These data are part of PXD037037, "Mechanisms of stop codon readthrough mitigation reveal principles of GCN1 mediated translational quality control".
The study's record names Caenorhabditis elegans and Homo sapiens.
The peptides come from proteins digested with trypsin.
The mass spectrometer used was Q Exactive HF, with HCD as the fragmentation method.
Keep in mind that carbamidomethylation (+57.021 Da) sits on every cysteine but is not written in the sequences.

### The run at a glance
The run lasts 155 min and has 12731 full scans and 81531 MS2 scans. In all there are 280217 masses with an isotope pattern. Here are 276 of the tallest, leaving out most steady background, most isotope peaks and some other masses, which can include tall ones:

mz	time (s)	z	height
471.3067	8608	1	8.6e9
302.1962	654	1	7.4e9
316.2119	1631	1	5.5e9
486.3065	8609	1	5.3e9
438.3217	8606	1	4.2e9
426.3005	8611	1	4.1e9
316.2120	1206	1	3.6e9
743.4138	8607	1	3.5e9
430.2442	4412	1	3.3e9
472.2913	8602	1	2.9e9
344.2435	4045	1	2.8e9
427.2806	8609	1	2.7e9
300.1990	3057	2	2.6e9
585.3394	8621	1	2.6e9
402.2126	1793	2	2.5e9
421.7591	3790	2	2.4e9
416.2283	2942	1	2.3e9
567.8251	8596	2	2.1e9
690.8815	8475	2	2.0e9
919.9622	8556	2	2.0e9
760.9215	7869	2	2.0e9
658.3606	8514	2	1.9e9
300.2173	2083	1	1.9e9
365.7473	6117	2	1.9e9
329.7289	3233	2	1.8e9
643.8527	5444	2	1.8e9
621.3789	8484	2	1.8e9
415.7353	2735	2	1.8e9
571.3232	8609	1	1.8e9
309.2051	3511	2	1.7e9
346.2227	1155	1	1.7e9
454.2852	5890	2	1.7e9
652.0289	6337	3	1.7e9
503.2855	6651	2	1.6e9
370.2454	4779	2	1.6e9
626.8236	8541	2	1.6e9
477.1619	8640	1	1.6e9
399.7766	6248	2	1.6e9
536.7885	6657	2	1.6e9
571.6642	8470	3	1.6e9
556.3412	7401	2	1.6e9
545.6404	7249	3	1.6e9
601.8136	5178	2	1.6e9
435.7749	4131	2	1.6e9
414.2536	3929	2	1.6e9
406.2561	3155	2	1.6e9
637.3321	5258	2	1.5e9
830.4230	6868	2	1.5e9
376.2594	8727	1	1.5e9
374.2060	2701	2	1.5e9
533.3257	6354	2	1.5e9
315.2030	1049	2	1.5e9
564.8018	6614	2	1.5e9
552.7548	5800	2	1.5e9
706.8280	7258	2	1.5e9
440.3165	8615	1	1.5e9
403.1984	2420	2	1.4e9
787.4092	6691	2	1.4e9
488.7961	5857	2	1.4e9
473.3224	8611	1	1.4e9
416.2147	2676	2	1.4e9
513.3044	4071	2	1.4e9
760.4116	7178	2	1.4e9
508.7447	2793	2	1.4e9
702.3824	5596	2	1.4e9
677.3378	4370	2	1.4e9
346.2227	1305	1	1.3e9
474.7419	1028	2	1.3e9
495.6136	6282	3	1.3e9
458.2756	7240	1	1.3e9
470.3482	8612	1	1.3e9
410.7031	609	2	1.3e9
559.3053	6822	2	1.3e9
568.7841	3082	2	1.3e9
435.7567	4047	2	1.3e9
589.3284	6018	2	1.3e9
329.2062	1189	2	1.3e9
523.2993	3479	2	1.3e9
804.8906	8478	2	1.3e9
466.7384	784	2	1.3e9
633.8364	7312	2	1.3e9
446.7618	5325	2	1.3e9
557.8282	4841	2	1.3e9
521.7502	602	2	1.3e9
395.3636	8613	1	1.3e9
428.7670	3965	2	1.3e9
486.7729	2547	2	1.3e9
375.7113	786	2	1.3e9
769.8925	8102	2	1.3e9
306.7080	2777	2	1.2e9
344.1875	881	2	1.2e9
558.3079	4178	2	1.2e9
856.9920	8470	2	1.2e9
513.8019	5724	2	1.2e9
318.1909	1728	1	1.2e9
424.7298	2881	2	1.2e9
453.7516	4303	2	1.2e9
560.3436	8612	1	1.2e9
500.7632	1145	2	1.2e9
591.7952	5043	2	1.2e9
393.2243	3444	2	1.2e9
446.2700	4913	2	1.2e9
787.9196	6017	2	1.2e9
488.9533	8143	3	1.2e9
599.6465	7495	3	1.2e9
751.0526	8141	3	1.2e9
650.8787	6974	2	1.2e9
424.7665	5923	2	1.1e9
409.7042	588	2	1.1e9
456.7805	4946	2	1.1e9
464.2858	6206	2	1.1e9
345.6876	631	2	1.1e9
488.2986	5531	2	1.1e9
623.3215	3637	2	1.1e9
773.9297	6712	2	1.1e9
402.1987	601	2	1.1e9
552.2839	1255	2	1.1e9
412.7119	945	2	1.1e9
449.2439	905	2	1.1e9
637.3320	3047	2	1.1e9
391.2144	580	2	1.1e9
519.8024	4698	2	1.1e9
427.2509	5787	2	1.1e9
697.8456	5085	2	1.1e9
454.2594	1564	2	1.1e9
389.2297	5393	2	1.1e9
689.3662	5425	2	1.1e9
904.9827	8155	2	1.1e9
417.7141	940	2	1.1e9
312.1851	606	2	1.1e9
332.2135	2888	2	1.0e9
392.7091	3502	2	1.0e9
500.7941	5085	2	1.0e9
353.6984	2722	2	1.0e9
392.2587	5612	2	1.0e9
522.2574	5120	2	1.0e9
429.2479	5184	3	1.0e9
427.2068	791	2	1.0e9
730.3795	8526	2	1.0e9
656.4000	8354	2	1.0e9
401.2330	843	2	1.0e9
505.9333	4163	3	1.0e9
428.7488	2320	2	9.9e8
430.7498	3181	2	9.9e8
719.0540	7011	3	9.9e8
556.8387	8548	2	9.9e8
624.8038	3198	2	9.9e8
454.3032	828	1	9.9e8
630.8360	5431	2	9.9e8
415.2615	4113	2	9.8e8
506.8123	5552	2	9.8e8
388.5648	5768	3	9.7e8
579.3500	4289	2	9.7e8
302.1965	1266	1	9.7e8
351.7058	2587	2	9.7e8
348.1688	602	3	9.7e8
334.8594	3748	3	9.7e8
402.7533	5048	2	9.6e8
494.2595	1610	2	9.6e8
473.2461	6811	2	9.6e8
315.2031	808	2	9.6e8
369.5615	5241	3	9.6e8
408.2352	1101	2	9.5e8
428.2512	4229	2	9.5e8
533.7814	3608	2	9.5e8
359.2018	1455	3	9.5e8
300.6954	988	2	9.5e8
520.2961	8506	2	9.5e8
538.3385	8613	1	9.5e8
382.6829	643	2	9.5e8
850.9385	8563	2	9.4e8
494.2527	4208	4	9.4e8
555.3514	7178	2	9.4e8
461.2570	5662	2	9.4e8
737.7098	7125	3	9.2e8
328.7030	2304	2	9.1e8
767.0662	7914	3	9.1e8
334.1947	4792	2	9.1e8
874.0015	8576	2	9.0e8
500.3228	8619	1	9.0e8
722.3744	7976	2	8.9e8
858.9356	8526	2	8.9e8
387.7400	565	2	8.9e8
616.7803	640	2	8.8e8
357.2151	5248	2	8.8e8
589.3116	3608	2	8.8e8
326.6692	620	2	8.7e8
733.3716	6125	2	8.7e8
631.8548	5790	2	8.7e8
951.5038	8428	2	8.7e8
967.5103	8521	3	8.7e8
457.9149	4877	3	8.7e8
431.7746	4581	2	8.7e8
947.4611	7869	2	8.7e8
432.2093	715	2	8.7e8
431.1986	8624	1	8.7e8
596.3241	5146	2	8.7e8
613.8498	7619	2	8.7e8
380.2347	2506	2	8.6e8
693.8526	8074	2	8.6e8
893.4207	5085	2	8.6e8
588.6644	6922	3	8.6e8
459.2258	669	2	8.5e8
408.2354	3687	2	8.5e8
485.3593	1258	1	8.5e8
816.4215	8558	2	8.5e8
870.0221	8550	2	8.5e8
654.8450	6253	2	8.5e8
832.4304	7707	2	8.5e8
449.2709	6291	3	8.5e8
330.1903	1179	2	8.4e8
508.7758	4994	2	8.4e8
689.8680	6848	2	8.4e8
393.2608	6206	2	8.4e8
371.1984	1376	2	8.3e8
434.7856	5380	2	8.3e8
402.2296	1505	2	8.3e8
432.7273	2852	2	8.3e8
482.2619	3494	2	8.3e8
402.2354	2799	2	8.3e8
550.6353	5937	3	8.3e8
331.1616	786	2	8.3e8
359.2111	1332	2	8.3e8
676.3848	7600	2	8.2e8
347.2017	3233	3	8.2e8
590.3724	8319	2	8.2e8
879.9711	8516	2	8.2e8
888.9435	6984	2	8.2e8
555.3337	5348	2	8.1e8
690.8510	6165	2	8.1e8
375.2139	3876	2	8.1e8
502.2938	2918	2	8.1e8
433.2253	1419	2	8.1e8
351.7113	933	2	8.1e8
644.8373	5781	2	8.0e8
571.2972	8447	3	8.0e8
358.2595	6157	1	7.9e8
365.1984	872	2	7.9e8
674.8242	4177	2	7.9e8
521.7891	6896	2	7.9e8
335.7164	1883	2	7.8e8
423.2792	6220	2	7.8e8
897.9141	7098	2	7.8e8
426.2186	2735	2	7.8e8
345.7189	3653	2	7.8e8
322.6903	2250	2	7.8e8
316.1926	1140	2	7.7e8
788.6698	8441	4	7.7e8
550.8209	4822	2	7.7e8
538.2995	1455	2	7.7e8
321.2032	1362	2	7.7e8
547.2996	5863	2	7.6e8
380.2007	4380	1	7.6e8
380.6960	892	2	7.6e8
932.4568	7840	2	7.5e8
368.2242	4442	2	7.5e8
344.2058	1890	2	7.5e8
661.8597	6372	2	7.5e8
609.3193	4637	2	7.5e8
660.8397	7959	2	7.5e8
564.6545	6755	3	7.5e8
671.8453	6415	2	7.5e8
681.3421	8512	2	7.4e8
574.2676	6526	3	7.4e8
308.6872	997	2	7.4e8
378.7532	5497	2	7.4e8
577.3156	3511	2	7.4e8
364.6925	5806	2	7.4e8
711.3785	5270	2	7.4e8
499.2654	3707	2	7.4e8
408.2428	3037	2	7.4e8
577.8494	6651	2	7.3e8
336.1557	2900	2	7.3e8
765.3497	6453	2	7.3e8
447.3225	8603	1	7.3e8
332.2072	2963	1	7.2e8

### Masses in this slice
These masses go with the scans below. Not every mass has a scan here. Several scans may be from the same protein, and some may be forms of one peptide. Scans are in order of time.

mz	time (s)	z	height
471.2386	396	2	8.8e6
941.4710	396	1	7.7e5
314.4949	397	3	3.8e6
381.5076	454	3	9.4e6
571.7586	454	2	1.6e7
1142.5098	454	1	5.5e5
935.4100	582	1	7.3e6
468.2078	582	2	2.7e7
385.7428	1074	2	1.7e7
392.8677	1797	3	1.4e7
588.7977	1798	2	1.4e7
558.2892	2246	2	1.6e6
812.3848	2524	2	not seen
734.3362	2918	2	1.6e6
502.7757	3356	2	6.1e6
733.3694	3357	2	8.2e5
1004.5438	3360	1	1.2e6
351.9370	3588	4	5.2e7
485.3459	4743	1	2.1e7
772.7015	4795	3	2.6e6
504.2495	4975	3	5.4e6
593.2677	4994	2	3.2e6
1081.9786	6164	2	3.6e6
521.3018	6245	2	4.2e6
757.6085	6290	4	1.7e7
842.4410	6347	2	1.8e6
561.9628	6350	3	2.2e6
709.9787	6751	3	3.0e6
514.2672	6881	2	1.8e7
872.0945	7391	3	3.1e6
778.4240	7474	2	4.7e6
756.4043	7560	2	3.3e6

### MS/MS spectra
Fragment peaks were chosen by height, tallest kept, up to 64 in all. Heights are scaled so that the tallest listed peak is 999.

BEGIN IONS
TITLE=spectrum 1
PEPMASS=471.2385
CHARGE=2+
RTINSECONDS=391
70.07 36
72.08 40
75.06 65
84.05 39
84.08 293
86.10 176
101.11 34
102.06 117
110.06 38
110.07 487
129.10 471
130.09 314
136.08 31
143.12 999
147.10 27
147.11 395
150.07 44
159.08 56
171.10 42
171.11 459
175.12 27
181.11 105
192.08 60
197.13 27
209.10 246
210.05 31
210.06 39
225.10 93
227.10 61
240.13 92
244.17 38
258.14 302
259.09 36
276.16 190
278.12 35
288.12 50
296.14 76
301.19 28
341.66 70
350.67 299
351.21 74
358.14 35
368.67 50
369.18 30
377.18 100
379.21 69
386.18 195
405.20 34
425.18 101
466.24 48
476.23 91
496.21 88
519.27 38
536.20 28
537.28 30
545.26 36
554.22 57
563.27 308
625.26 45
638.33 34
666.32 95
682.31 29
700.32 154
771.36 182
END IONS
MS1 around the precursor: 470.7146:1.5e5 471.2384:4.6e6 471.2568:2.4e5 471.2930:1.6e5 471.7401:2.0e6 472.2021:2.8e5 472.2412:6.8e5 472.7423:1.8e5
Matched peaks:
* 147.11 = y1 +K
* 276.16 = y2 +E
* 405.20 = y3 +E
* 476.23 = y4 +A
* 563.27 = y5 +S
* 700.32 = y6 +H
* 350.67 = y6++
* 771.36 = y7 +A
* 386.18 = y7++
* 171.11 = b2 +GI
* 379.21 = b4 +AH
* 466.24 = b5 +S
* 537.28 = b6 +A
* 666.32 = b7 +E
* 129.10 = y1-H2O
* 130.09 = y1-NH3
* 258.14 = y2-H2O
* 545.26 = y5-H2O
* 682.31 = y6-H2O
* 341.66 = y6-H2O++
* 377.18 = y7-H2O++
* 519.27 = b6-H2O
* 143.12 = a2
* 351.21 = a4
* 159.08 = int SA
* 181.11 = int AH-CO
* 209.10 = int AH
* 225.10 = int HS
* 259.09 = int EE
* 278.12 = int AHS-H2O
* 288.12 = int SAE
* 296.14 = int AHS
* 425.18 = int HSAE
* 84.05 = imm(E-H2O)
* 84.08 = imm(K-NH3)
* 86.10 = imm(L/I)
* 101.11 = imm(K)
* 102.06 = imm(E)
* 110.07 = imm(H)
Call: GIAHSAEEK
How sure: very high, 99%

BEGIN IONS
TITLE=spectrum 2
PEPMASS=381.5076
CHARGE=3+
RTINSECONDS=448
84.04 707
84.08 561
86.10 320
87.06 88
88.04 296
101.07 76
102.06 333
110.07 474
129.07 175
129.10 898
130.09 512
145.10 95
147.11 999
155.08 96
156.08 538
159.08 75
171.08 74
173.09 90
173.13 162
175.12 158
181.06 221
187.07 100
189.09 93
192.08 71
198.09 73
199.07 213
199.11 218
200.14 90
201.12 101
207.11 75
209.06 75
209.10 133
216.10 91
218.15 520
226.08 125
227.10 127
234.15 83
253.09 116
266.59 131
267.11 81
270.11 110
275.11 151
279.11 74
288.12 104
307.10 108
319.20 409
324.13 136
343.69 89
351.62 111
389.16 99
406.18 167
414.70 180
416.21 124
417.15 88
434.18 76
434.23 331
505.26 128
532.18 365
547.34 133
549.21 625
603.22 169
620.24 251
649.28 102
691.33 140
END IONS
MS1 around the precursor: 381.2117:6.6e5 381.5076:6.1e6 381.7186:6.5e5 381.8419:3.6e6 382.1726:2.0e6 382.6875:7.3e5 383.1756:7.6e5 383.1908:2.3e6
Matched peaks:
* 147.11 = y1 +K
* 218.15 = y2 +A
* 319.20 = y3 +T
* 434.23 = y4 +D
* 505.26 = y5 +A
* 691.33 = y7 +DA
* 414.70 = y8++ +H
* 129.10 = y1-H2O
* 130.09 = y1-NH3
* 200.14 = y2-H2O
* 201.12 = y2-NH3
* 416.21 = y4-H2O
* 209.10 = y4-NH3++
* 406.18 = y8-NH3++
* 226.08 = b2-H2O
* 434.18 = b4-H2O
* 549.21 = b5-H2O
* 275.11 = b5-H2O++
* 620.24 = b6-H2O
* 102.06 = a1
* 216.10 = a2
* 145.10 = int TA-CO
* 155.08 = int TA-H2O
* 159.08 = int DA-CO
* 173.09 = int TA
* 187.07 = int DA
* 253.09 = int HD
* 324.13 = int AHD
* 84.04 = imm(E-H2O)
* 84.08 = imm(K-NH3)
* 87.06 = imm(N)
* 88.04 = imm(D)
* 110.07 = imm(H)
Call: ENAHDAADTAK
How sure: very high, 99%

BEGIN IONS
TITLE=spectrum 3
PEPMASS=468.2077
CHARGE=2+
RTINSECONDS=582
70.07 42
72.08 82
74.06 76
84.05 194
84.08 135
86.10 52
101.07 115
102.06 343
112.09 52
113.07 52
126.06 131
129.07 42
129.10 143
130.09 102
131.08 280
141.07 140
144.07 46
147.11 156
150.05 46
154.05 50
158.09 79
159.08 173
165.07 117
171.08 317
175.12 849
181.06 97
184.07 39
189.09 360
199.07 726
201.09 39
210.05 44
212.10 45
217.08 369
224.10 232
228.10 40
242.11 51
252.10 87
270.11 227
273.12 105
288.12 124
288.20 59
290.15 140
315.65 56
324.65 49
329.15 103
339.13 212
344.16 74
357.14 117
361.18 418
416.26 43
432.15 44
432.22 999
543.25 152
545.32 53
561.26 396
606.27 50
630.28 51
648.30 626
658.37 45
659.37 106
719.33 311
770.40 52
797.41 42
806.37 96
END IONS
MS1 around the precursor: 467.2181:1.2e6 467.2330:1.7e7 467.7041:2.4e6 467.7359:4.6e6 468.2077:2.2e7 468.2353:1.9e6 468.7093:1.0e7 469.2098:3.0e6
Matched peaks:
* 175.12 = y1 +R
* 290.15 = y2 +D
* 361.18 = y3 +A
* 432.22 = y4 +A
* 561.26 = y5 +E
* 648.30 = y6 +S
* 324.65 = y6++
* 719.33 = y7 +A
* 806.37 = y8 +S
* 217.08 = b2 +ES
* 288.12 = b3 +A
* 158.09 = y1-NH3
* 273.12 = y2-NH3
* 344.16 = y3-NH3
* 543.25 = y5-H2O
* 630.28 = y6-H2O
* 315.65 = y6-H2O++
* 199.07 = b2-H2O
* 270.11 = b3-H2O
* 357.14 = b4-H2O
* 102.06 = a1
* 189.09 = a2
* 131.08 = int SA-CO
* 141.07 = int SA-H2O
* 159.08 = int SA
* 201.09 = int EA
* 84.05 = imm(E-H2O)
* 112.09 = imm(R-NH3)
Call: ESASEAADR
How sure: very high, 99%

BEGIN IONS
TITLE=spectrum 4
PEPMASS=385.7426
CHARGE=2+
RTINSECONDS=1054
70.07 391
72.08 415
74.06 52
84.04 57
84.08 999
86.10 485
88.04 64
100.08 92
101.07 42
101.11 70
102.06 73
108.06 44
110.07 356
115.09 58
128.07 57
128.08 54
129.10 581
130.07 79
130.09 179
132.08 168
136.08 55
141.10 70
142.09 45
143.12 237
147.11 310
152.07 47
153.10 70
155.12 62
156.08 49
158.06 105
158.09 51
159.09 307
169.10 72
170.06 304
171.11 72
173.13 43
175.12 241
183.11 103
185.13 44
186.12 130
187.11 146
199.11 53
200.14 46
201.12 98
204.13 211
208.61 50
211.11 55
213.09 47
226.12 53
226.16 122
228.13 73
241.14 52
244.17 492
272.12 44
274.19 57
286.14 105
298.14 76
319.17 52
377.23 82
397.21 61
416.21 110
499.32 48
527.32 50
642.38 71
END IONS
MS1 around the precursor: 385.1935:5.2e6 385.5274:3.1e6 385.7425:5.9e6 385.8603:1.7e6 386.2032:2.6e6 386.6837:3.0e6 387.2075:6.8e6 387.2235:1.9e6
Matched peaks:
* 147.11 = y1 +K
* 244.17 = y2 +P
* 187.11 = b2 +VS
* 527.32 = b5 +INI
* 129.10 = y1-H2O
* 130.09 = y1-NH3
* 226.16 = y2-H2O
* 169.10 = b2-H2O
* 397.21 = b4-NH3
* 499.32 = a5
* 377.23 = precursor-NH3++
* 70.07 = imm(P)
* 72.08 = imm(V)
* 84.08 = imm(K-NH3)
* 86.10 = imm(L/I)
* 101.11 = imm(K)
Call: VSINIPK
How sure: very low, 30%
Other candidates: KADVLPK (very low, 30%); another sequence or form (low, 40%)

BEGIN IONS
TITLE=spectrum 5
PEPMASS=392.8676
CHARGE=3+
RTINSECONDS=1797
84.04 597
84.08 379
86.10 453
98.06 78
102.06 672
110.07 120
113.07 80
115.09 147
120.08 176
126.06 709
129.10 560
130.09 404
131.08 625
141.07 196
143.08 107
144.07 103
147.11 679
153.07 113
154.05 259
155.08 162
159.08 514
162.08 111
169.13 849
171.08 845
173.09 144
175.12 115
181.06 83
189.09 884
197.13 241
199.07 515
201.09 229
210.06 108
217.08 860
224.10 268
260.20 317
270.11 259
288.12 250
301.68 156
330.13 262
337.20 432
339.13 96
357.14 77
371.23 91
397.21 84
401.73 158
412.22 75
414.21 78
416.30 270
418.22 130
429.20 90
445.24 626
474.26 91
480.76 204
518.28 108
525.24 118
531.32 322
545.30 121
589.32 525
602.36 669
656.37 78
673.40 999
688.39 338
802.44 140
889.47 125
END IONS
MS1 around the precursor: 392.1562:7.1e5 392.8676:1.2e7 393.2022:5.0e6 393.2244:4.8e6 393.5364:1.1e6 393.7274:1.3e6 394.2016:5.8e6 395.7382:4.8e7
Relative to scan 3, the neutral mass is about 241.18 Da heavier. Recurring here: scan 3's b2 and b3. Shifted by that mass: scan 3's y1 to 416.30 (y3 here), y2 to 531.32 (y4 here), y3 to 602.36 (y5 here), y4 to 673.40 (y6 here), y5 to 802.44 (y7 here).
Matched peaks:
* 147.11 = y1 +K
* 260.20 = y2 +L
* 416.30 = y3 +R
* 531.32 = y4 +D
* 602.36 = y5 +A
* 301.68 = y5++
* 673.40 = y6 +A
* 337.20 = y6++
* 802.44 = y7 +E
* 401.73 = y7++
* 889.47 = y8 +S
* 445.24 = y8++
* 480.76 = y9++ +A
* 217.08 = b2 +ES
* 288.12 = b3 +A
* 129.10 = y1-H2O
* 130.09 = y1-NH3
* 656.37 = y6-NH3
* 199.07 = b2-H2O
* 270.11 = b3-H2O
* 357.14 = b4-H2O
* 102.06 = a1
* 189.09 = a2
* 115.09 = int AA-CO
* 131.08 = int SA-CO
* 141.07 = int SA-H2O
* 143.08 = int AA
* 159.08 = int SA
* 173.09 = int EA-CO
* 201.09 = int EA
* 414.21 = int AADR
* 84.04 = imm(E-H2O)
* 84.08 = imm(K-NH3)
* 86.10 = imm(L/I)
Call: ESASEAADRLK
How sure: very high, 99%

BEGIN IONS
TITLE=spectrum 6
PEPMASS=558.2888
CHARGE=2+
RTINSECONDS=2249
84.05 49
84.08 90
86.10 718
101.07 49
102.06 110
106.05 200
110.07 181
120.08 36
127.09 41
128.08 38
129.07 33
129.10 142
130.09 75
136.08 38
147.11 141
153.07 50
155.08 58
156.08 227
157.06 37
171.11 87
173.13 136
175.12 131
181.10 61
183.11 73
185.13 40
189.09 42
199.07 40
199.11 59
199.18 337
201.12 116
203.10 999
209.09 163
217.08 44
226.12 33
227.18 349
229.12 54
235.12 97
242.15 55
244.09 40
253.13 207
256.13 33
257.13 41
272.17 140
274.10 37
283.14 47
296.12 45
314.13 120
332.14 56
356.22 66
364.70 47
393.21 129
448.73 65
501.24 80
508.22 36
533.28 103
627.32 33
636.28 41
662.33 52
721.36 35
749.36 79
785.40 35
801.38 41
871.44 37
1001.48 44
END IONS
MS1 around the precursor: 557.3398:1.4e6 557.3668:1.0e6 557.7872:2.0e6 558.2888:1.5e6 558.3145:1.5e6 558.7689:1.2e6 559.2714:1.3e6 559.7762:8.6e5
Matched peaks:
* 156.08 = y1 +H
* 253.13 = y2 +P
* 364.70 = y6++
* 785.40 = y7 +G
* 393.21 = y7++
* 1001.48 = y9 +SE
* 501.24 = y9++
* 201.12 = b2 +IS
* 749.36 = b7
* 235.12 = y2-H2O
* 448.73 = y8-H2O++
* 183.11 = b2-H2O
* 173.13 = a2
* 721.36 = a7
* 274.10 = int SEG
* 283.14 = int GPQ
* 84.05 = imm(E-H2O)
* 86.10 = imm(L/I)
* 101.07 = imm(Q)
* 102.06 = imm(E)
* 110.07 = imm(H)
Call: ISEGPQHLPH picked at isotope +1
How sure: very high, 99%

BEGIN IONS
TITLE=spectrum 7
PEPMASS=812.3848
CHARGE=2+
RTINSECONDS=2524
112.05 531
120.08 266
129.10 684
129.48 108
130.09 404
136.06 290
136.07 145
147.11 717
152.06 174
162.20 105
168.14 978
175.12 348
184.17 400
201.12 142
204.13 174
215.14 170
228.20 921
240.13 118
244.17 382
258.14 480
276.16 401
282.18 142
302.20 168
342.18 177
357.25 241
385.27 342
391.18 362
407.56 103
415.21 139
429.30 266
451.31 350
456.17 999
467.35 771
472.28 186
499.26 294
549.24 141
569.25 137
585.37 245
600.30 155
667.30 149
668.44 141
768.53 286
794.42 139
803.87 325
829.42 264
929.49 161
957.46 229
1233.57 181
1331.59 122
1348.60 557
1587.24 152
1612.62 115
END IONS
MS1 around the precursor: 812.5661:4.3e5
Matched peaks:
* 147.11 = y1 +K
* 276.16 = y2 +E
* 391.18 = y3 +D
* 667.30 = y5 +FE
* 499.26 = b4
* 600.30 = b5 +T
* 829.42 = b7 +TQ
* 415.21 = b7++
* 957.46 = b8 +Q
* 1233.57 = b10 +FE
* 1348.60 = b11 +D
* 129.10 = y1-H2O
* 130.09 = y1-NH3
* 258.14 = y2-H2O
* 342.18 = b6-H2O++
* 1331.59 = b11-NH3
* 803.87 = precursor-NH3++
* 120.08 = imm(F)
Call: RLNDTTQQFEDEK
How sure: very high, 99%

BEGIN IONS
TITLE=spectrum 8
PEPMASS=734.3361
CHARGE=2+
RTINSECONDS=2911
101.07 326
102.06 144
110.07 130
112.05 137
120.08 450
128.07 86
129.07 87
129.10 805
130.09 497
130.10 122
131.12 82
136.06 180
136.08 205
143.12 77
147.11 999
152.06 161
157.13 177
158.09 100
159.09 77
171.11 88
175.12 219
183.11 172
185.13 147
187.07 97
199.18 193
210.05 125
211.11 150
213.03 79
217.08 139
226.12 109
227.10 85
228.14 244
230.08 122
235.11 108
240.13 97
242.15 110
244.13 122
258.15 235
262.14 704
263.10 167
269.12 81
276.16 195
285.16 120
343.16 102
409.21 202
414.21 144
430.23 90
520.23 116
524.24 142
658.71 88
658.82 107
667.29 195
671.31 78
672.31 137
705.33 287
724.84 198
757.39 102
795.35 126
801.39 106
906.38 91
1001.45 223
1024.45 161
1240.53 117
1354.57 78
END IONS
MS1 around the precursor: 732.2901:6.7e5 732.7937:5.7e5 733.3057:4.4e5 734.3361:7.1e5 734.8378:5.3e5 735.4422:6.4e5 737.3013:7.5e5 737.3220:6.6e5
Relative to scan 7, this peptide measures about 156.10 Da lighter. Recurring here: scan 7's y1, y2 and y5. Moved by the same mass: that scan's b4 to 343.16 (b3 here).
Matched peaks:
* 147.11 = y1 +K
* 276.16 = y2 +E
* 520.23 = y4 +ED
* 667.29 = y5 +F
* 795.35 = y6 +Q
* 1024.45 = y8 +TQ
* 1240.53 = y10 +DT
* 1354.57 = y11 +N
* 228.14 = b2 +LN
* 343.16 = b3 +D
* 801.39 = b7
* 129.10 = y1-H2O
* 130.09 = y1-NH3
* 258.15 = y2-H2O
* 906.38 = y7-NH3
* 211.11 = b2-NH3
* 101.07 = imm(Q)
* 102.06 = imm(E)
* 120.08 = imm(F)
Call: LNDTTQQFEDEK
How sure: very high, 99%

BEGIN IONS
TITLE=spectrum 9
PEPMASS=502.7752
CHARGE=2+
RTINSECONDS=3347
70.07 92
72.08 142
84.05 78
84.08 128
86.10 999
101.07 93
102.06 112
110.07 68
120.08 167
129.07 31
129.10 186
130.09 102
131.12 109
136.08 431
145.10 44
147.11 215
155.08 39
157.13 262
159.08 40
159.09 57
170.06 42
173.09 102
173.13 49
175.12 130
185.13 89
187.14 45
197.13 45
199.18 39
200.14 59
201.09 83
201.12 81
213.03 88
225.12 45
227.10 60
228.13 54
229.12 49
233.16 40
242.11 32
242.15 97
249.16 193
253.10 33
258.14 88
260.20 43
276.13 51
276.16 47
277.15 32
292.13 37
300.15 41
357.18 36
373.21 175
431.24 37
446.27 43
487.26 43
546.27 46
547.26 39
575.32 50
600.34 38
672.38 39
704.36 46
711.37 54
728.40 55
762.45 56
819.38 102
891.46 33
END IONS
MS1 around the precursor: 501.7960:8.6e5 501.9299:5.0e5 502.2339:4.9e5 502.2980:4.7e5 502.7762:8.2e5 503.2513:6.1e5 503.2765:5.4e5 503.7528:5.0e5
Matched peaks:
* 147.11 = y1 +K
* 276.16 = y2 +E
* 373.21 = y3 +P
* 487.26 = y4 +N
* 600.34 = y5 +L
* 728.40 = y6 +Q
* 891.46 = y7 +Y
* 277.15 = b2 +LY
* 129.10 = y1-H2O
* 130.09 = y1-NH3
* 258.14 = y2-H2O
* 249.16 = a2
* 200.14 = int LN-CO
* 227.10 = int PE
* 228.13 = int LN
* 242.15 = int QL
* 292.13 = int YQ
* 70.07 = imm(P)
* 84.05 = imm(E-H2O)
* 84.08 = imm(K-NH3)
* 86.10 = imm(L/I)
* 101.07 = imm(Q)
* 102.06 = imm(E)
* 136.08 = imm(Y)
Call: LYQLNPEK
How sure: very high, 99%

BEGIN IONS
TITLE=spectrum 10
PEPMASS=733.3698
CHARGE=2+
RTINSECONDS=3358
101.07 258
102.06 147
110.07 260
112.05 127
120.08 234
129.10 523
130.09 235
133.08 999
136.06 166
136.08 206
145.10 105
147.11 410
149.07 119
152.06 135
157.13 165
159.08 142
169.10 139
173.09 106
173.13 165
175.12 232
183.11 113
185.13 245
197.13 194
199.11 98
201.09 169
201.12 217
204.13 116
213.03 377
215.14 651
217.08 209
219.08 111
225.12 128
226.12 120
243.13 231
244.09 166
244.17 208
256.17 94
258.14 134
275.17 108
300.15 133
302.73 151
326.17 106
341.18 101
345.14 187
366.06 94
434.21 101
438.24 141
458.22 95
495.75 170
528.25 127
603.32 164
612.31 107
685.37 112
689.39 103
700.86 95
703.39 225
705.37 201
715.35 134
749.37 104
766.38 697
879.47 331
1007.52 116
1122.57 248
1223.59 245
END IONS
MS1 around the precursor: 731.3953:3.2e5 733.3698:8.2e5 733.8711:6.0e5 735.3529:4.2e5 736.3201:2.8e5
Matched peaks:
* 147.11 = y1 +K
* 603.32 = y5
* 766.38 = y6 +Y
* 879.47 = y7 +I
* 1007.52 = y8 +Q
* 1122.57 = y9 +D
* 1223.59 = y10 +T
* 612.31 = y10++
* 243.13 = b2 +EL
* 129.10 = y1-H2O
* 130.09 = y1-NH3
* 749.37 = y6-NH3
* 495.75 = y8-NH3++
* 225.12 = b2-H2O
* 326.17 = b3-H2O
* 102.06 = a1
* 215.14 = a2
* 345.14 = int TDQ
* 101.07 = imm(Q)
* 136.08 = imm(Y)
Call: ELTDQIYNEGRK
How sure: very high, 99%

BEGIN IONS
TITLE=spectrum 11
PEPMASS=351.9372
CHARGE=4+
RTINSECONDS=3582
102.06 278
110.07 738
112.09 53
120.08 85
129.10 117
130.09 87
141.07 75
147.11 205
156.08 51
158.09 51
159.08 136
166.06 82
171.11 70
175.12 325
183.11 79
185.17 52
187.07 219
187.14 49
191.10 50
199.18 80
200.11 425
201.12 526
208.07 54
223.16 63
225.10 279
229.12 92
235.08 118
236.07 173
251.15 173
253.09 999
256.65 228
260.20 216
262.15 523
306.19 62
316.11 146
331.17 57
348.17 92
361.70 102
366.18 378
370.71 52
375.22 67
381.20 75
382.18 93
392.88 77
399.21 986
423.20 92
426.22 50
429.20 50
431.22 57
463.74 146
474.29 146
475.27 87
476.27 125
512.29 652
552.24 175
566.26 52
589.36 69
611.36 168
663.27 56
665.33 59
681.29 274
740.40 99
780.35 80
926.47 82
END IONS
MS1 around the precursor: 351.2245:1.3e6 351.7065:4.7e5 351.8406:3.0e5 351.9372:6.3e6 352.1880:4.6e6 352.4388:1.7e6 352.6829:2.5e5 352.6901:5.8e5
Matched peaks: no ion series assigned
Call: no reliable match

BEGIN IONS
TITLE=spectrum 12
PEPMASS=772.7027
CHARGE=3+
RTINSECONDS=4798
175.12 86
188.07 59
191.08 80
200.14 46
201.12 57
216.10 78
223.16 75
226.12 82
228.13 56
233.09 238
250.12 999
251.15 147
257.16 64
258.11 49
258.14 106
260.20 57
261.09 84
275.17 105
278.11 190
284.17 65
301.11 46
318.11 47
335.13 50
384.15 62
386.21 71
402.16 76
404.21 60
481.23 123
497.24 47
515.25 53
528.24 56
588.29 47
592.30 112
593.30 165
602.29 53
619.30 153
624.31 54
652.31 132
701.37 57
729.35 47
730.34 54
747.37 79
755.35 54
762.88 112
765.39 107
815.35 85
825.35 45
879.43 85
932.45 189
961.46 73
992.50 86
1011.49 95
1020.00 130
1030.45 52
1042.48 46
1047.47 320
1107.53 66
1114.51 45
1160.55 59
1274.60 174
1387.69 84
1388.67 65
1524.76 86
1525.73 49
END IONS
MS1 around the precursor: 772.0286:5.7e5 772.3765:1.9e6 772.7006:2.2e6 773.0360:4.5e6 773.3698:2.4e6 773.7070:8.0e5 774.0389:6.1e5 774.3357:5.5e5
Matched peaks:
* 284.17 = y2 +HK
* 528.24 = y4 +DE
* 815.35 = y7 +AES
* 1042.48 = y9 +NL
* 251.15 = b2 +IH
* 226.12 = b4++ +EA
* 588.29 = b5 +H
* 701.37 = b6 +L
* 961.46 = b8 +ME
* 481.23 = b8++
* 602.29 = b10++ +IQ(+0.98)
* 1274.60 = b11 +A
* 1388.67 = b12 +N
* 223.16 = a2
Call: IHEAHLMEIQ(+0.98)ANLAESDEHK
How sure: high, 85%
Other candidates: IHEAHLMEIQAN(+0.98)LAESDEHK (very low, 10%)

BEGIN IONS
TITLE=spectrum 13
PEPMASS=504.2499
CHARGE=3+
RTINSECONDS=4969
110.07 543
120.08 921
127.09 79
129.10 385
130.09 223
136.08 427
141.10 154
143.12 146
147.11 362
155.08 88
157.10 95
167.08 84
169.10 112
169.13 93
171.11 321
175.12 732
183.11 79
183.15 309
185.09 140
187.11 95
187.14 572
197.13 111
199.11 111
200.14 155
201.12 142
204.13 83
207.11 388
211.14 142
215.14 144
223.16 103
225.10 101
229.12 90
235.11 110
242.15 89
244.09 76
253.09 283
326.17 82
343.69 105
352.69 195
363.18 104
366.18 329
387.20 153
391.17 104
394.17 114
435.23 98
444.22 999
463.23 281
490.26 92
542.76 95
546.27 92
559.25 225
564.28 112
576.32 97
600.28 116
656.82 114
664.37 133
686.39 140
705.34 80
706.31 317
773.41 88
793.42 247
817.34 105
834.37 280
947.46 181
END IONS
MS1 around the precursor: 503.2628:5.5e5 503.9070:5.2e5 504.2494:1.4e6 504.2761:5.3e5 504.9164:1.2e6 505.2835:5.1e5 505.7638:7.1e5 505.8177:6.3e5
Matched peaks:
* 175.12 = y1 +R
* 387.20 = y3 +PD
* 444.22 = y4 +G
* 559.25 = y5 +D
* 706.31 = y6 +F
* 834.37 = y7 +Q
* 947.46 = y8 +I
* 542.76 = y9++ +H
* 600.28 = y10++ +D
* 656.82 = y11++ +I
* 705.34 = y12++ +P
* 199.11 = b2 +TP
* 564.28 = b5 +IDH
* 817.34 = y7-NH3
* 546.27 = b5-H2O
* 171.11 = a2
* 127.09 = int GP-CO
* 155.08 = int GP
* 183.15 = int PI-CO
* 201.12 = int ID-CO
* 211.14 = int PI
* 225.10 = int DH-CO
* 229.12 = int ID
* 242.15 = int IQ
* 253.09 = int DH
* 326.17 = int PID
* 366.18 = int IDH
* 463.23 = int PIDH
* 576.32 = int PIDHI
* 110.07 = imm(H)
* 120.08 = imm(F)
Call: TPIDHIQFDGPDR
How sure: very high, 99%

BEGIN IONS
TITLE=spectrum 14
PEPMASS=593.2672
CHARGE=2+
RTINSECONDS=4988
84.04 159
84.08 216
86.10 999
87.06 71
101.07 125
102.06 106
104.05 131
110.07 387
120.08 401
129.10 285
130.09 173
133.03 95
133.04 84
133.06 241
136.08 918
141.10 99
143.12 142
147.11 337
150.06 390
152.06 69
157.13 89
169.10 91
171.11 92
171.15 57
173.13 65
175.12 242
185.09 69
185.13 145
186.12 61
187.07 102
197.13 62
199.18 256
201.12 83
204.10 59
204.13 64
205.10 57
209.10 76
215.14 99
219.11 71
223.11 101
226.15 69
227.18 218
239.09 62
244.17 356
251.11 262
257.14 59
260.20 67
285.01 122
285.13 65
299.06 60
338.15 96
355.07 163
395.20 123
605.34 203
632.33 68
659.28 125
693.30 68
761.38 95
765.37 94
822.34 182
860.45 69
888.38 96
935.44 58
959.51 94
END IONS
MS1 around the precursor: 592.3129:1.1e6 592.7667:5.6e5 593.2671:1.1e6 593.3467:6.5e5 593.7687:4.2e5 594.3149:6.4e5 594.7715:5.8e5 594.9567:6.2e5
Matched peaks:
* 150.06 = y1 +M
* 251.11 = b2 +YS
* 693.30 = b6
* 822.34 = b7 +E
* 935.44 = b8 +I
* 338.15 = b6-H2O++
* 223.11 = a2
* 84.04 = imm(E-H2O)
* 86.10 = imm(L/I)
* 102.06 = imm(E)
* 104.05 = imm(M)
* 110.07 = imm(H)
* 136.08 = imm(Y)
Call: YSYAHAEITM
How sure: moderate, 65%
Other candidates: another sequence or form (very low, 35%)

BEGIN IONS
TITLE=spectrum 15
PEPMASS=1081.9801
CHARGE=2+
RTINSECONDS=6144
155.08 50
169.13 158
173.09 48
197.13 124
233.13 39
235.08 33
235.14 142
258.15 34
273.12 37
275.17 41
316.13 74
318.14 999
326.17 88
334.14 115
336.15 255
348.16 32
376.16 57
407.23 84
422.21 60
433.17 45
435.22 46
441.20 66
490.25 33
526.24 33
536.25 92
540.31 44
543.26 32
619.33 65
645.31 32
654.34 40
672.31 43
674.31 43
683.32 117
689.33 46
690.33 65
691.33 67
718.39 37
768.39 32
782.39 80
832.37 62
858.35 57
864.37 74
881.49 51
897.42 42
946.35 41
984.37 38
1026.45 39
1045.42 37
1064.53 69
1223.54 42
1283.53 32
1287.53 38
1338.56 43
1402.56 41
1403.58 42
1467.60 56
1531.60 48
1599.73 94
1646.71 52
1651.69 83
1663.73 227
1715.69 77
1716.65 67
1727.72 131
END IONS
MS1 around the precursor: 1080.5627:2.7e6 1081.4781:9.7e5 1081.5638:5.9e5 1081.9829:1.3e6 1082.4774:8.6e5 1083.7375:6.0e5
Matched peaks:
* 275.17 = y2 +QK
* 422.21 = y3 +M(+15.99)
* 536.25 = y4 +N
* 683.32 = y5 +F
* 782.39 = y6 +V
* 173.09 = b2 +AT
* 336.15 = b3 +Y
* 435.22 = b4 +V
* 258.15 = y2-NH3
* 718.39 = y6-CH4SO
* 155.08 = b2-H2O
* 318.14 = b3-H2O
* 407.23 = a4
* 326.17 = int PVE
* 441.20 = int PVED
Call: ATYVPVEDN(+0.98)MEEVFNM(+15.99)QK picked at isotope +2
How sure: high, 90%

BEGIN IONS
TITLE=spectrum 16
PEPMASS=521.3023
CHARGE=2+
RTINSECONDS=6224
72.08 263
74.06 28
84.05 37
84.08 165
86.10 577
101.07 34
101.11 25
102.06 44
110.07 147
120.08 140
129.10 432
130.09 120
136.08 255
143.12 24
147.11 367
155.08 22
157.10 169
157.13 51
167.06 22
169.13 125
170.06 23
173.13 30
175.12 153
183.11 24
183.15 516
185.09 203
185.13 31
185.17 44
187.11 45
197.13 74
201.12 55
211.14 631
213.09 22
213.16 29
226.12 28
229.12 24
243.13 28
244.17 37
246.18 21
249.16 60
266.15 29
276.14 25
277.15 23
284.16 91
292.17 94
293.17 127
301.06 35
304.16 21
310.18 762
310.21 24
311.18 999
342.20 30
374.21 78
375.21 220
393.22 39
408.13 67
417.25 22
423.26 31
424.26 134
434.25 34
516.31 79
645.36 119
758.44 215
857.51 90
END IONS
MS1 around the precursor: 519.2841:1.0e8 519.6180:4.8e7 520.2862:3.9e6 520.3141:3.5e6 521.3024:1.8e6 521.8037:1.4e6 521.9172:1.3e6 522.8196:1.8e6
Matched peaks:
* 175.12 = y1 +R
* 304.16 = y2 +E
* 417.25 = y3 +L
* 516.31 = y4 +V
* 645.36 = y5 +E
* 758.44 = y6 +L
* 857.51 = y7 +V
* 185.09 = b2 +SP
* 284.16 = b3 +V
* 266.15 = b3-H2O
* 157.10 = a2
* 342.20 = int VLE
* 72.08 = imm(V)
* 84.05 = imm(E-H2O)
* 86.10 = imm(L/I)
* 102.06 = imm(E)
Call: SPVLEVLER
How sure: very high, 99%

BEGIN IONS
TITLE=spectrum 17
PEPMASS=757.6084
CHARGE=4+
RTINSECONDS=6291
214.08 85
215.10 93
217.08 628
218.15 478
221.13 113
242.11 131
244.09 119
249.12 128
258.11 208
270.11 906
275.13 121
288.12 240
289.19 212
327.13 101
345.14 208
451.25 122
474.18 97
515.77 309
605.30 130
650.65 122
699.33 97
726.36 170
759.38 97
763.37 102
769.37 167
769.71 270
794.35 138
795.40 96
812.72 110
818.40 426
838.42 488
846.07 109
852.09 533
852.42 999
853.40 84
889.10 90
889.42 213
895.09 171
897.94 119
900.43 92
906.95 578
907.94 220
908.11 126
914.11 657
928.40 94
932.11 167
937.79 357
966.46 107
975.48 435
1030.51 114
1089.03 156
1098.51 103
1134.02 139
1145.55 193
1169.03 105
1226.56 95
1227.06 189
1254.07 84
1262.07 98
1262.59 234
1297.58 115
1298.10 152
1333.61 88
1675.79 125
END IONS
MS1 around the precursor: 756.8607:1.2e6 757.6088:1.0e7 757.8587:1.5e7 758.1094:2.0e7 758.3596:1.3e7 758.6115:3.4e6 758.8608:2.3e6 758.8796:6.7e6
Matched peaks:
* 218.15 = y2 +AK
* 289.19 = y3 +A
* 451.25 = y9++
* 1030.51 = y10 +E
* 515.77 = y10++
* 1145.55 = y11 +D
* 759.38 = y15++
* 1675.79 = y17 +SA
* 838.42 = y17++
* 906.95 = y18++ +H
* 975.48 = y19++ +H
* 650.65 = y19+++
* 1089.03 = y21++ +NI
* 726.36 = y21+++
* 769.37 = y22+++ +E
* 818.40 = y23+++ +F
* 852.09 = y24+++ +T
* 895.09 = y25+++ +E
* 914.11 = y26+++ +G
* 937.79 = y27+++ +A
* 217.08 = b2 +DT
* 288.12 = b3 +A
* 345.14 = b4 +G
* 474.18 = b5 +E
* 897.94 = y18-H2O++
* 966.46 = y19-H2O++
* 1333.61 = y25-NH3++
* 270.11 = b3-H2O
* 327.13 = b4-H2O
* 1169.03 = b22-NH3++
* 215.10 = int VD
* 221.13 = int TF-CO
* 244.09 = int EN
* 249.12 = int TF
* 258.11 = int AGE
* 275.13 = int HH
* 769.71 = y22+++ M+1
* 852.42 = y24+++ M+1
Call: DTAGETFENIHHSATTAVDEARENAAAAK
How sure: very high, 99%

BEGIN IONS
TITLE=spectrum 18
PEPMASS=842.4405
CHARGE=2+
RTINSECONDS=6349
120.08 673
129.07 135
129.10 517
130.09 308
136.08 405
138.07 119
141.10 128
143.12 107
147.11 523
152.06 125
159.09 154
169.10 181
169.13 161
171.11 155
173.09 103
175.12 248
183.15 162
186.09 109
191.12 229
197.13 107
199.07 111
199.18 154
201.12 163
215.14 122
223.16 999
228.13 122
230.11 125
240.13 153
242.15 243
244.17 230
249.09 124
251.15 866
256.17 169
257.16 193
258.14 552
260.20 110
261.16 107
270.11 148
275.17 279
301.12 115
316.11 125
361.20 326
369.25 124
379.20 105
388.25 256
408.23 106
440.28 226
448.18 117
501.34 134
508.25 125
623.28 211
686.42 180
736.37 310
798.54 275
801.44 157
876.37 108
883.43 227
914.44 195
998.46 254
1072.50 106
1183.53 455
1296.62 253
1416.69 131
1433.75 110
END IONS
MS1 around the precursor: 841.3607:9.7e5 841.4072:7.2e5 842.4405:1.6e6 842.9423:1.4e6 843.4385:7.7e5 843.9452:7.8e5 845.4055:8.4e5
Matched peaks:
* 147.11 = y1 +K
* 275.17 = y2 +Q
* 388.25 = y3 +I
* 501.34 = y4 +I
* 686.42 = y6 +GQ
* 801.44 = y7 +D
* 1433.75 = y12
* 251.15 = b2 +HL
* 379.20 = b3 +Q
* 508.25 = b4 +E
* 623.28 = b5 +D
* 736.37 = b6 +L
* 883.43 = b7 +F
* 998.46 = b8 +D
* 1183.53 = b10 +GQ
* 1296.62 = b11 +I
* 129.10 = y1-H2O
* 130.09 = y1-NH3
* 257.16 = y2-H2O
* 258.14 = y2-NH3
* 1416.69 = y12-NH3
* 361.20 = b3-H2O
* 223.16 = a2
* 186.09 = int GQ
* 242.15 = int LQ
* 261.16 = int LF
* 301.12 = int DGQ
* 448.18 = int FDGQ
* 120.08 = imm(F)
Call: HLQEDLFDGQIIQK
How sure: very high, 99%

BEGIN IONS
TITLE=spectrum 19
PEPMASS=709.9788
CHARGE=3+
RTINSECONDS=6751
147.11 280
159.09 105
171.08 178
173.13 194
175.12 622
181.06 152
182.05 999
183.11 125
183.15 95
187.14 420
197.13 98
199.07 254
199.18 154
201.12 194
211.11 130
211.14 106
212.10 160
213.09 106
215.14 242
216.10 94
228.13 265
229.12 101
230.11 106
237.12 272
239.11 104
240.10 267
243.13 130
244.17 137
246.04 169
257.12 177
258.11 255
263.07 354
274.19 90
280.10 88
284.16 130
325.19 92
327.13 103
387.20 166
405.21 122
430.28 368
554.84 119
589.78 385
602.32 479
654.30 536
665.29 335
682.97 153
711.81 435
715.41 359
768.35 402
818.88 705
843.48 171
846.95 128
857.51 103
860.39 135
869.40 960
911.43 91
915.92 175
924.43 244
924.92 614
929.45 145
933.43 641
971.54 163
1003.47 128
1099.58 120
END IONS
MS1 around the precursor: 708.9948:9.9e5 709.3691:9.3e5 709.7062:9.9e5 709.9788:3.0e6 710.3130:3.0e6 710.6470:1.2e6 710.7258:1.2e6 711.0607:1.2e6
Matched peaks:
* 175.12 = y1 +R
* 405.21 = y3 +TE
* 665.29 = y5 +ME
* 589.78 = y9++
* 654.30 = y10++ +E
* 711.81 = y11++ +D
* 768.35 = y12++ +I
* 818.88 = y13++ +T
* 869.40 = y14++ +T
* 933.43 = y15++ +Q
* 263.07 = b2 +DM(+15.99)
* 387.20 = y3-H2O
* 860.39 = y14-H2O++
* 924.43 = y15-H2O++
* 924.92 = y15-NH3++
* 199.07 = b2-CH4SO
* 327.13 = b3-CH4SO
* 187.14 = int TI-CO
* 197.13 = int TI-H2O
* 201.12 = int ID-CO
* 212.10 = int QT-H2O
* 215.14 = int TI
* 229.12 = int ID
* 230.11 = int QT
* 243.13 = int EL
Call: DM(+15.99)QTTIDELREDMETER
How sure: very high, 99%

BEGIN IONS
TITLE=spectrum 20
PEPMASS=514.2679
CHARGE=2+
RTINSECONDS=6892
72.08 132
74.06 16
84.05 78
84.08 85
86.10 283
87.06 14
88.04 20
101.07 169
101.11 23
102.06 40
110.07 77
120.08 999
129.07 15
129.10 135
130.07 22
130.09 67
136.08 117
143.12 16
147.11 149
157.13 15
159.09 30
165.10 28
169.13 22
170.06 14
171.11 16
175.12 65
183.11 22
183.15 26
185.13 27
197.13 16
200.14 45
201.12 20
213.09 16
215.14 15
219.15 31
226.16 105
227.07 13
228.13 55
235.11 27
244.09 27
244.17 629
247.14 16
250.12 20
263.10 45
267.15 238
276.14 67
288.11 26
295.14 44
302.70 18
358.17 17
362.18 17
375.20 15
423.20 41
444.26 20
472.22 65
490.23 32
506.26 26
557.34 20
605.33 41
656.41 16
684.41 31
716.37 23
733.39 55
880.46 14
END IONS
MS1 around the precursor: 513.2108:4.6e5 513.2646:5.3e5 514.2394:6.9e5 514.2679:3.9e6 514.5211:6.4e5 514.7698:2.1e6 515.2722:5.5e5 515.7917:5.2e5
Matched peaks: no ion series assigned
Call: no peptide assigned

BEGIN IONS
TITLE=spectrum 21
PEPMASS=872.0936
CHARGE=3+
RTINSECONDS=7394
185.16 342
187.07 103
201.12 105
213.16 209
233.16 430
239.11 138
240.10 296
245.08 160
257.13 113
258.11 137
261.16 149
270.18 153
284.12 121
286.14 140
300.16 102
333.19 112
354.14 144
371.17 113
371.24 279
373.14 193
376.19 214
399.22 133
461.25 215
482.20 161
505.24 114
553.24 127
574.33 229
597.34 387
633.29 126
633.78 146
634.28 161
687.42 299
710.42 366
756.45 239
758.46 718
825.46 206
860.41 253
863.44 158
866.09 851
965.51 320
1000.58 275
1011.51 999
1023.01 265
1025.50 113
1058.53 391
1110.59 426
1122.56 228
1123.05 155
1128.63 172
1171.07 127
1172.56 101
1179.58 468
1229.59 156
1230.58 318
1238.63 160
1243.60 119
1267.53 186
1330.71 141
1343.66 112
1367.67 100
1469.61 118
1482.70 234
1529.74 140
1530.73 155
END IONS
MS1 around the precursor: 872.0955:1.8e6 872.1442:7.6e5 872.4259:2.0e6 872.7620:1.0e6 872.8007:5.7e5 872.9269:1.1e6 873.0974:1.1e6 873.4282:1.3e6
Matched peaks:
* 333.19 = y3 +ASR
* 461.25 = y4 +Q
* 574.33 = y5 +L
* 687.42 = y6 +L
* 758.46 = y7 +A
* 1000.58 = y9 +EI
* 1128.63 = y10 +Q
* 1330.71 = y12 +MA
* 965.51 = y17++
* 1023.01 = y18++ +D
* 1058.53 = y19++ +A
* 1122.56 = y20++ +Q
* 1179.58 = y21++ +N
* 1243.60 = y22++ +Q
* 257.13 = b2 +QQ
* 371.17 = b3 +N
* 1171.07 = y21-NH3++
* 239.11 = b2-H2O
* 240.10 = b2-NH3
* 354.14 = b3-NH3
* 482.20 = b4-NH3
* 553.24 = b5-NH3
* 1267.53 = b11-NH3
* 633.78 = b11-H2O++
* 634.28 = b11-NH3++
* 1469.61 = b13-NH3
* 866.09 = precursor-H2O+++
* 187.07 = int AD
* 258.11 = int QE
* 373.14 = int DQE
Call: QQNQADQERADMAQEIALLQASR
How sure: very high, 99%
Probably mixed in: FLDEQVGEDLPEPVR (2+, m/z 871.93): b2 261.16, y3 371.24, b3 376.19, y5 597.34, b5 633.29, y6 710.42, y9 1011.51, y10 1110.59, y11 1238.63

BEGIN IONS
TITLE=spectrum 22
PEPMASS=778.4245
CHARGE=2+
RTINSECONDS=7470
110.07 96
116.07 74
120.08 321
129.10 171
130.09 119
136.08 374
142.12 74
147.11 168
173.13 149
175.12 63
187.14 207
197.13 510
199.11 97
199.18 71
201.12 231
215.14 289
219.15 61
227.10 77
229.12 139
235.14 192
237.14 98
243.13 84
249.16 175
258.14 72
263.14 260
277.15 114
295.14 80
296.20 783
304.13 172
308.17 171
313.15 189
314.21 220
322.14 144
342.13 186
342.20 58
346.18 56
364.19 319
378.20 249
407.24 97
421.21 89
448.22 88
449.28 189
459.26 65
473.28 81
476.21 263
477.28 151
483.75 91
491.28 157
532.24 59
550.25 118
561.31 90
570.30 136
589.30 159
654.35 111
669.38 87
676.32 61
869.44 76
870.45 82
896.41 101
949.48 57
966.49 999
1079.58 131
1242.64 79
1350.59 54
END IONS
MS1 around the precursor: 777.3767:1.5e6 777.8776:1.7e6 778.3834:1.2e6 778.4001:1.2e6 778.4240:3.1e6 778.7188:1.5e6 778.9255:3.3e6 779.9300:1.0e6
Matched peaks:
* 147.11 = y1 +K
* 378.20 = y4 +SSG
* 491.28 = y5 +I
* 654.35 = y6 +Y
* 869.44 = y8 +SQ
* 966.49 = y9 +P
* 483.75 = y9++
* 1079.58 = y10 +I
* 1242.64 = y11 +Y
* 215.14 = b2 +IT
* 314.21 = b3 +V
* 129.10 = y1-H2O
* 130.09 = y1-NH3
* 949.48 = y9-NH3
* 197.13 = b2-H2O
* 296.20 = b3-H2O
* 459.26 = b4-H2O
* 187.14 = a2
* 173.13 = int TV-CO
* 201.12 = int TV
* 235.14 = int VY-CO
* 249.16 = int YI-CO
* 263.14 = int VY
* 277.15 = int YI
* 295.14 = int PSQ-H2O
* 313.15 = int PSQ
* 346.18 = int TVY-H2O
* 364.19 = int TVY
* 476.21 = int PSQY
* 589.30 = int PSQYI
* 136.08 = imm(Y)
* 870.45 = y8 M+1
Call: ITVYIPSQYISSGK
How sure: very high, 99%

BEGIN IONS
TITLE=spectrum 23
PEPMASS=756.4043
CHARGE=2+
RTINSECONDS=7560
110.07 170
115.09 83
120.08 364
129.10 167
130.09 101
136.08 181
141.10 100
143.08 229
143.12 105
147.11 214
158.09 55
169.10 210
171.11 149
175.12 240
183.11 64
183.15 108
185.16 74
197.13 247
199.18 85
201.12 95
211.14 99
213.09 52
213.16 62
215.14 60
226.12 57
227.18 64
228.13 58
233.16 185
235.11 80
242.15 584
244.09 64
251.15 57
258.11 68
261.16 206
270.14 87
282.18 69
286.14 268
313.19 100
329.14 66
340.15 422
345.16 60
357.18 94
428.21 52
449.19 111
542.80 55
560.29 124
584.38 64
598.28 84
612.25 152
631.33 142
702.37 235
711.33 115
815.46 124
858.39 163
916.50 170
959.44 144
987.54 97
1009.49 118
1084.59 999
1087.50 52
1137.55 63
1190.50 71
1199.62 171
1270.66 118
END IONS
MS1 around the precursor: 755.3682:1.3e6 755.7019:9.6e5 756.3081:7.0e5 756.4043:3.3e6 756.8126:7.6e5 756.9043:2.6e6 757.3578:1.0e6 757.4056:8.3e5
Matched peaks:
* 175.12 = y1 +R
* 560.29 = y4 +WAQ
* 631.33 = y5 +A
* 702.37 = y6 +A
* 815.46 = y7 +L
* 916.50 = y8 +T
* 987.54 = y9 +A
* 1084.59 = y10 +P
* 542.80 = y10++
* 1199.62 = y11 +D
* 1270.66 = y12 +A
* 143.08 = b2 +AA
* 242.15 = b3 +V
* 313.19 = b4 +A
* 428.21 = b5 +D
* 158.09 = y1-NH3
* 115.09 = a2
* 270.14 = int PAT
* 286.14 = int VAD
* 357.18 = int AVAD
Call: AAVADPATLAAWAQR
How sure: very high, 99%

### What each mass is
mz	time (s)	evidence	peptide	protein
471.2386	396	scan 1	GIAHSAEEK	lea-1
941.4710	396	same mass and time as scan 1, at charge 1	GIAHSAEEK	lea-1
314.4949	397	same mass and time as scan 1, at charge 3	GIAHSAEEK	lea-1
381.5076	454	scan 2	ENAHDAADTAK	lea-1
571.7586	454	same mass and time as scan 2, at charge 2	ENAHDAADTAK	lea-1
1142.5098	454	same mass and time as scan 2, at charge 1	ENAHDAADTAK	lea-1
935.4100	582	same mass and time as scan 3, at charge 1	ESASEAADR	lea-1
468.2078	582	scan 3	ESASEAADR	lea-1
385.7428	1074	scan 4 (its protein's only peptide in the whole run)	VSINIPK (only a guess)	ttr-26, if the peptide is right (rests on one peptide)
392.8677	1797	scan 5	ESASEAADRLK	lea-1
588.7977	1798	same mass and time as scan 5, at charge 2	ESASEAADRLK	lea-1
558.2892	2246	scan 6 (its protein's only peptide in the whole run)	ISEGPQHLPH picked at isotope +1	mpst-1 (rests on one peptide)
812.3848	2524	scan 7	RLNDTTQQFEDEK	nmy-1
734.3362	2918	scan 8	LNDTTQQFEDEK	nmy-1
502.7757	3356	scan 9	LYQLNPEK	eif-3.K
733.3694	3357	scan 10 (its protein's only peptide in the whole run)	ELTDQIYNEGRK	glh-2 (rests on one peptide)
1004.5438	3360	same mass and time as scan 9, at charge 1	LYQLNPEK	eif-3.K
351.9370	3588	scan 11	unknown	-
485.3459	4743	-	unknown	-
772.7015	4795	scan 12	IHEAHLMEIQ(+0.98)ANLAESDEHK (site uncertain)	nmy-1
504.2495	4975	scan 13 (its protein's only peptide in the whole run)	TPIDHIQFDGPDR	inx-22 (rests on one peptide)
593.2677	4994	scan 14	YSYAHAEITM (uncertain)	nduv-3, if the peptide is right
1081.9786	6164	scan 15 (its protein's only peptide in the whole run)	ATYVPVEDN(+0.98)MEEVFNM(+15.99)QK picked at isotope +2	glh-2 (rests on one peptide)
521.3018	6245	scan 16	SPVLEVLER	C14F11.4
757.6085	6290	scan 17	DTAGETFENIHHSATTAVDEARENAAAAK	lea-1
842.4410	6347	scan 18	HLQEDLFDGQIIQK	pat-6
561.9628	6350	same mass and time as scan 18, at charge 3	HLQEDLFDGQIIQK	pat-6
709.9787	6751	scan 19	DM(+15.99)QTTIDELREDMETER	nmy-1
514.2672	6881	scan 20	unknown	-
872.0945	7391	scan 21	QQNQADQERADMAQEIALLQASR	nmy-1
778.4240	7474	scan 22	ITVYIPSQYISSGK	ttr-8
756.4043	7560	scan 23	AAVADPATLAAWAQR	nmy-1

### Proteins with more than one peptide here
- Scans 1, 2, 3, 5 and 17: 5 peptides of Plant Late Embryo Abundant (LEA) related (lea-1, H2FLL1). These scans cover residues 218-228, 269-279, 1142-1170 and 1190-1198 of its 1397 residues.
- Scans 7, 8, 12, 19, 21 and 23: 6 peptides of Myosin-11 (nmy-1, Q20641). These scans cover residues 12-26, 1114-1130, 1224-1246, 1255-1274 and 1844-1856 of its 1963 residues.
- Scans 10 and 15: 2 peptides of ATP-dependent RNA helicase glh-2 (glh-2, Q966L9). These scans cover residues 505-522 and 640-651 of its 974 residues.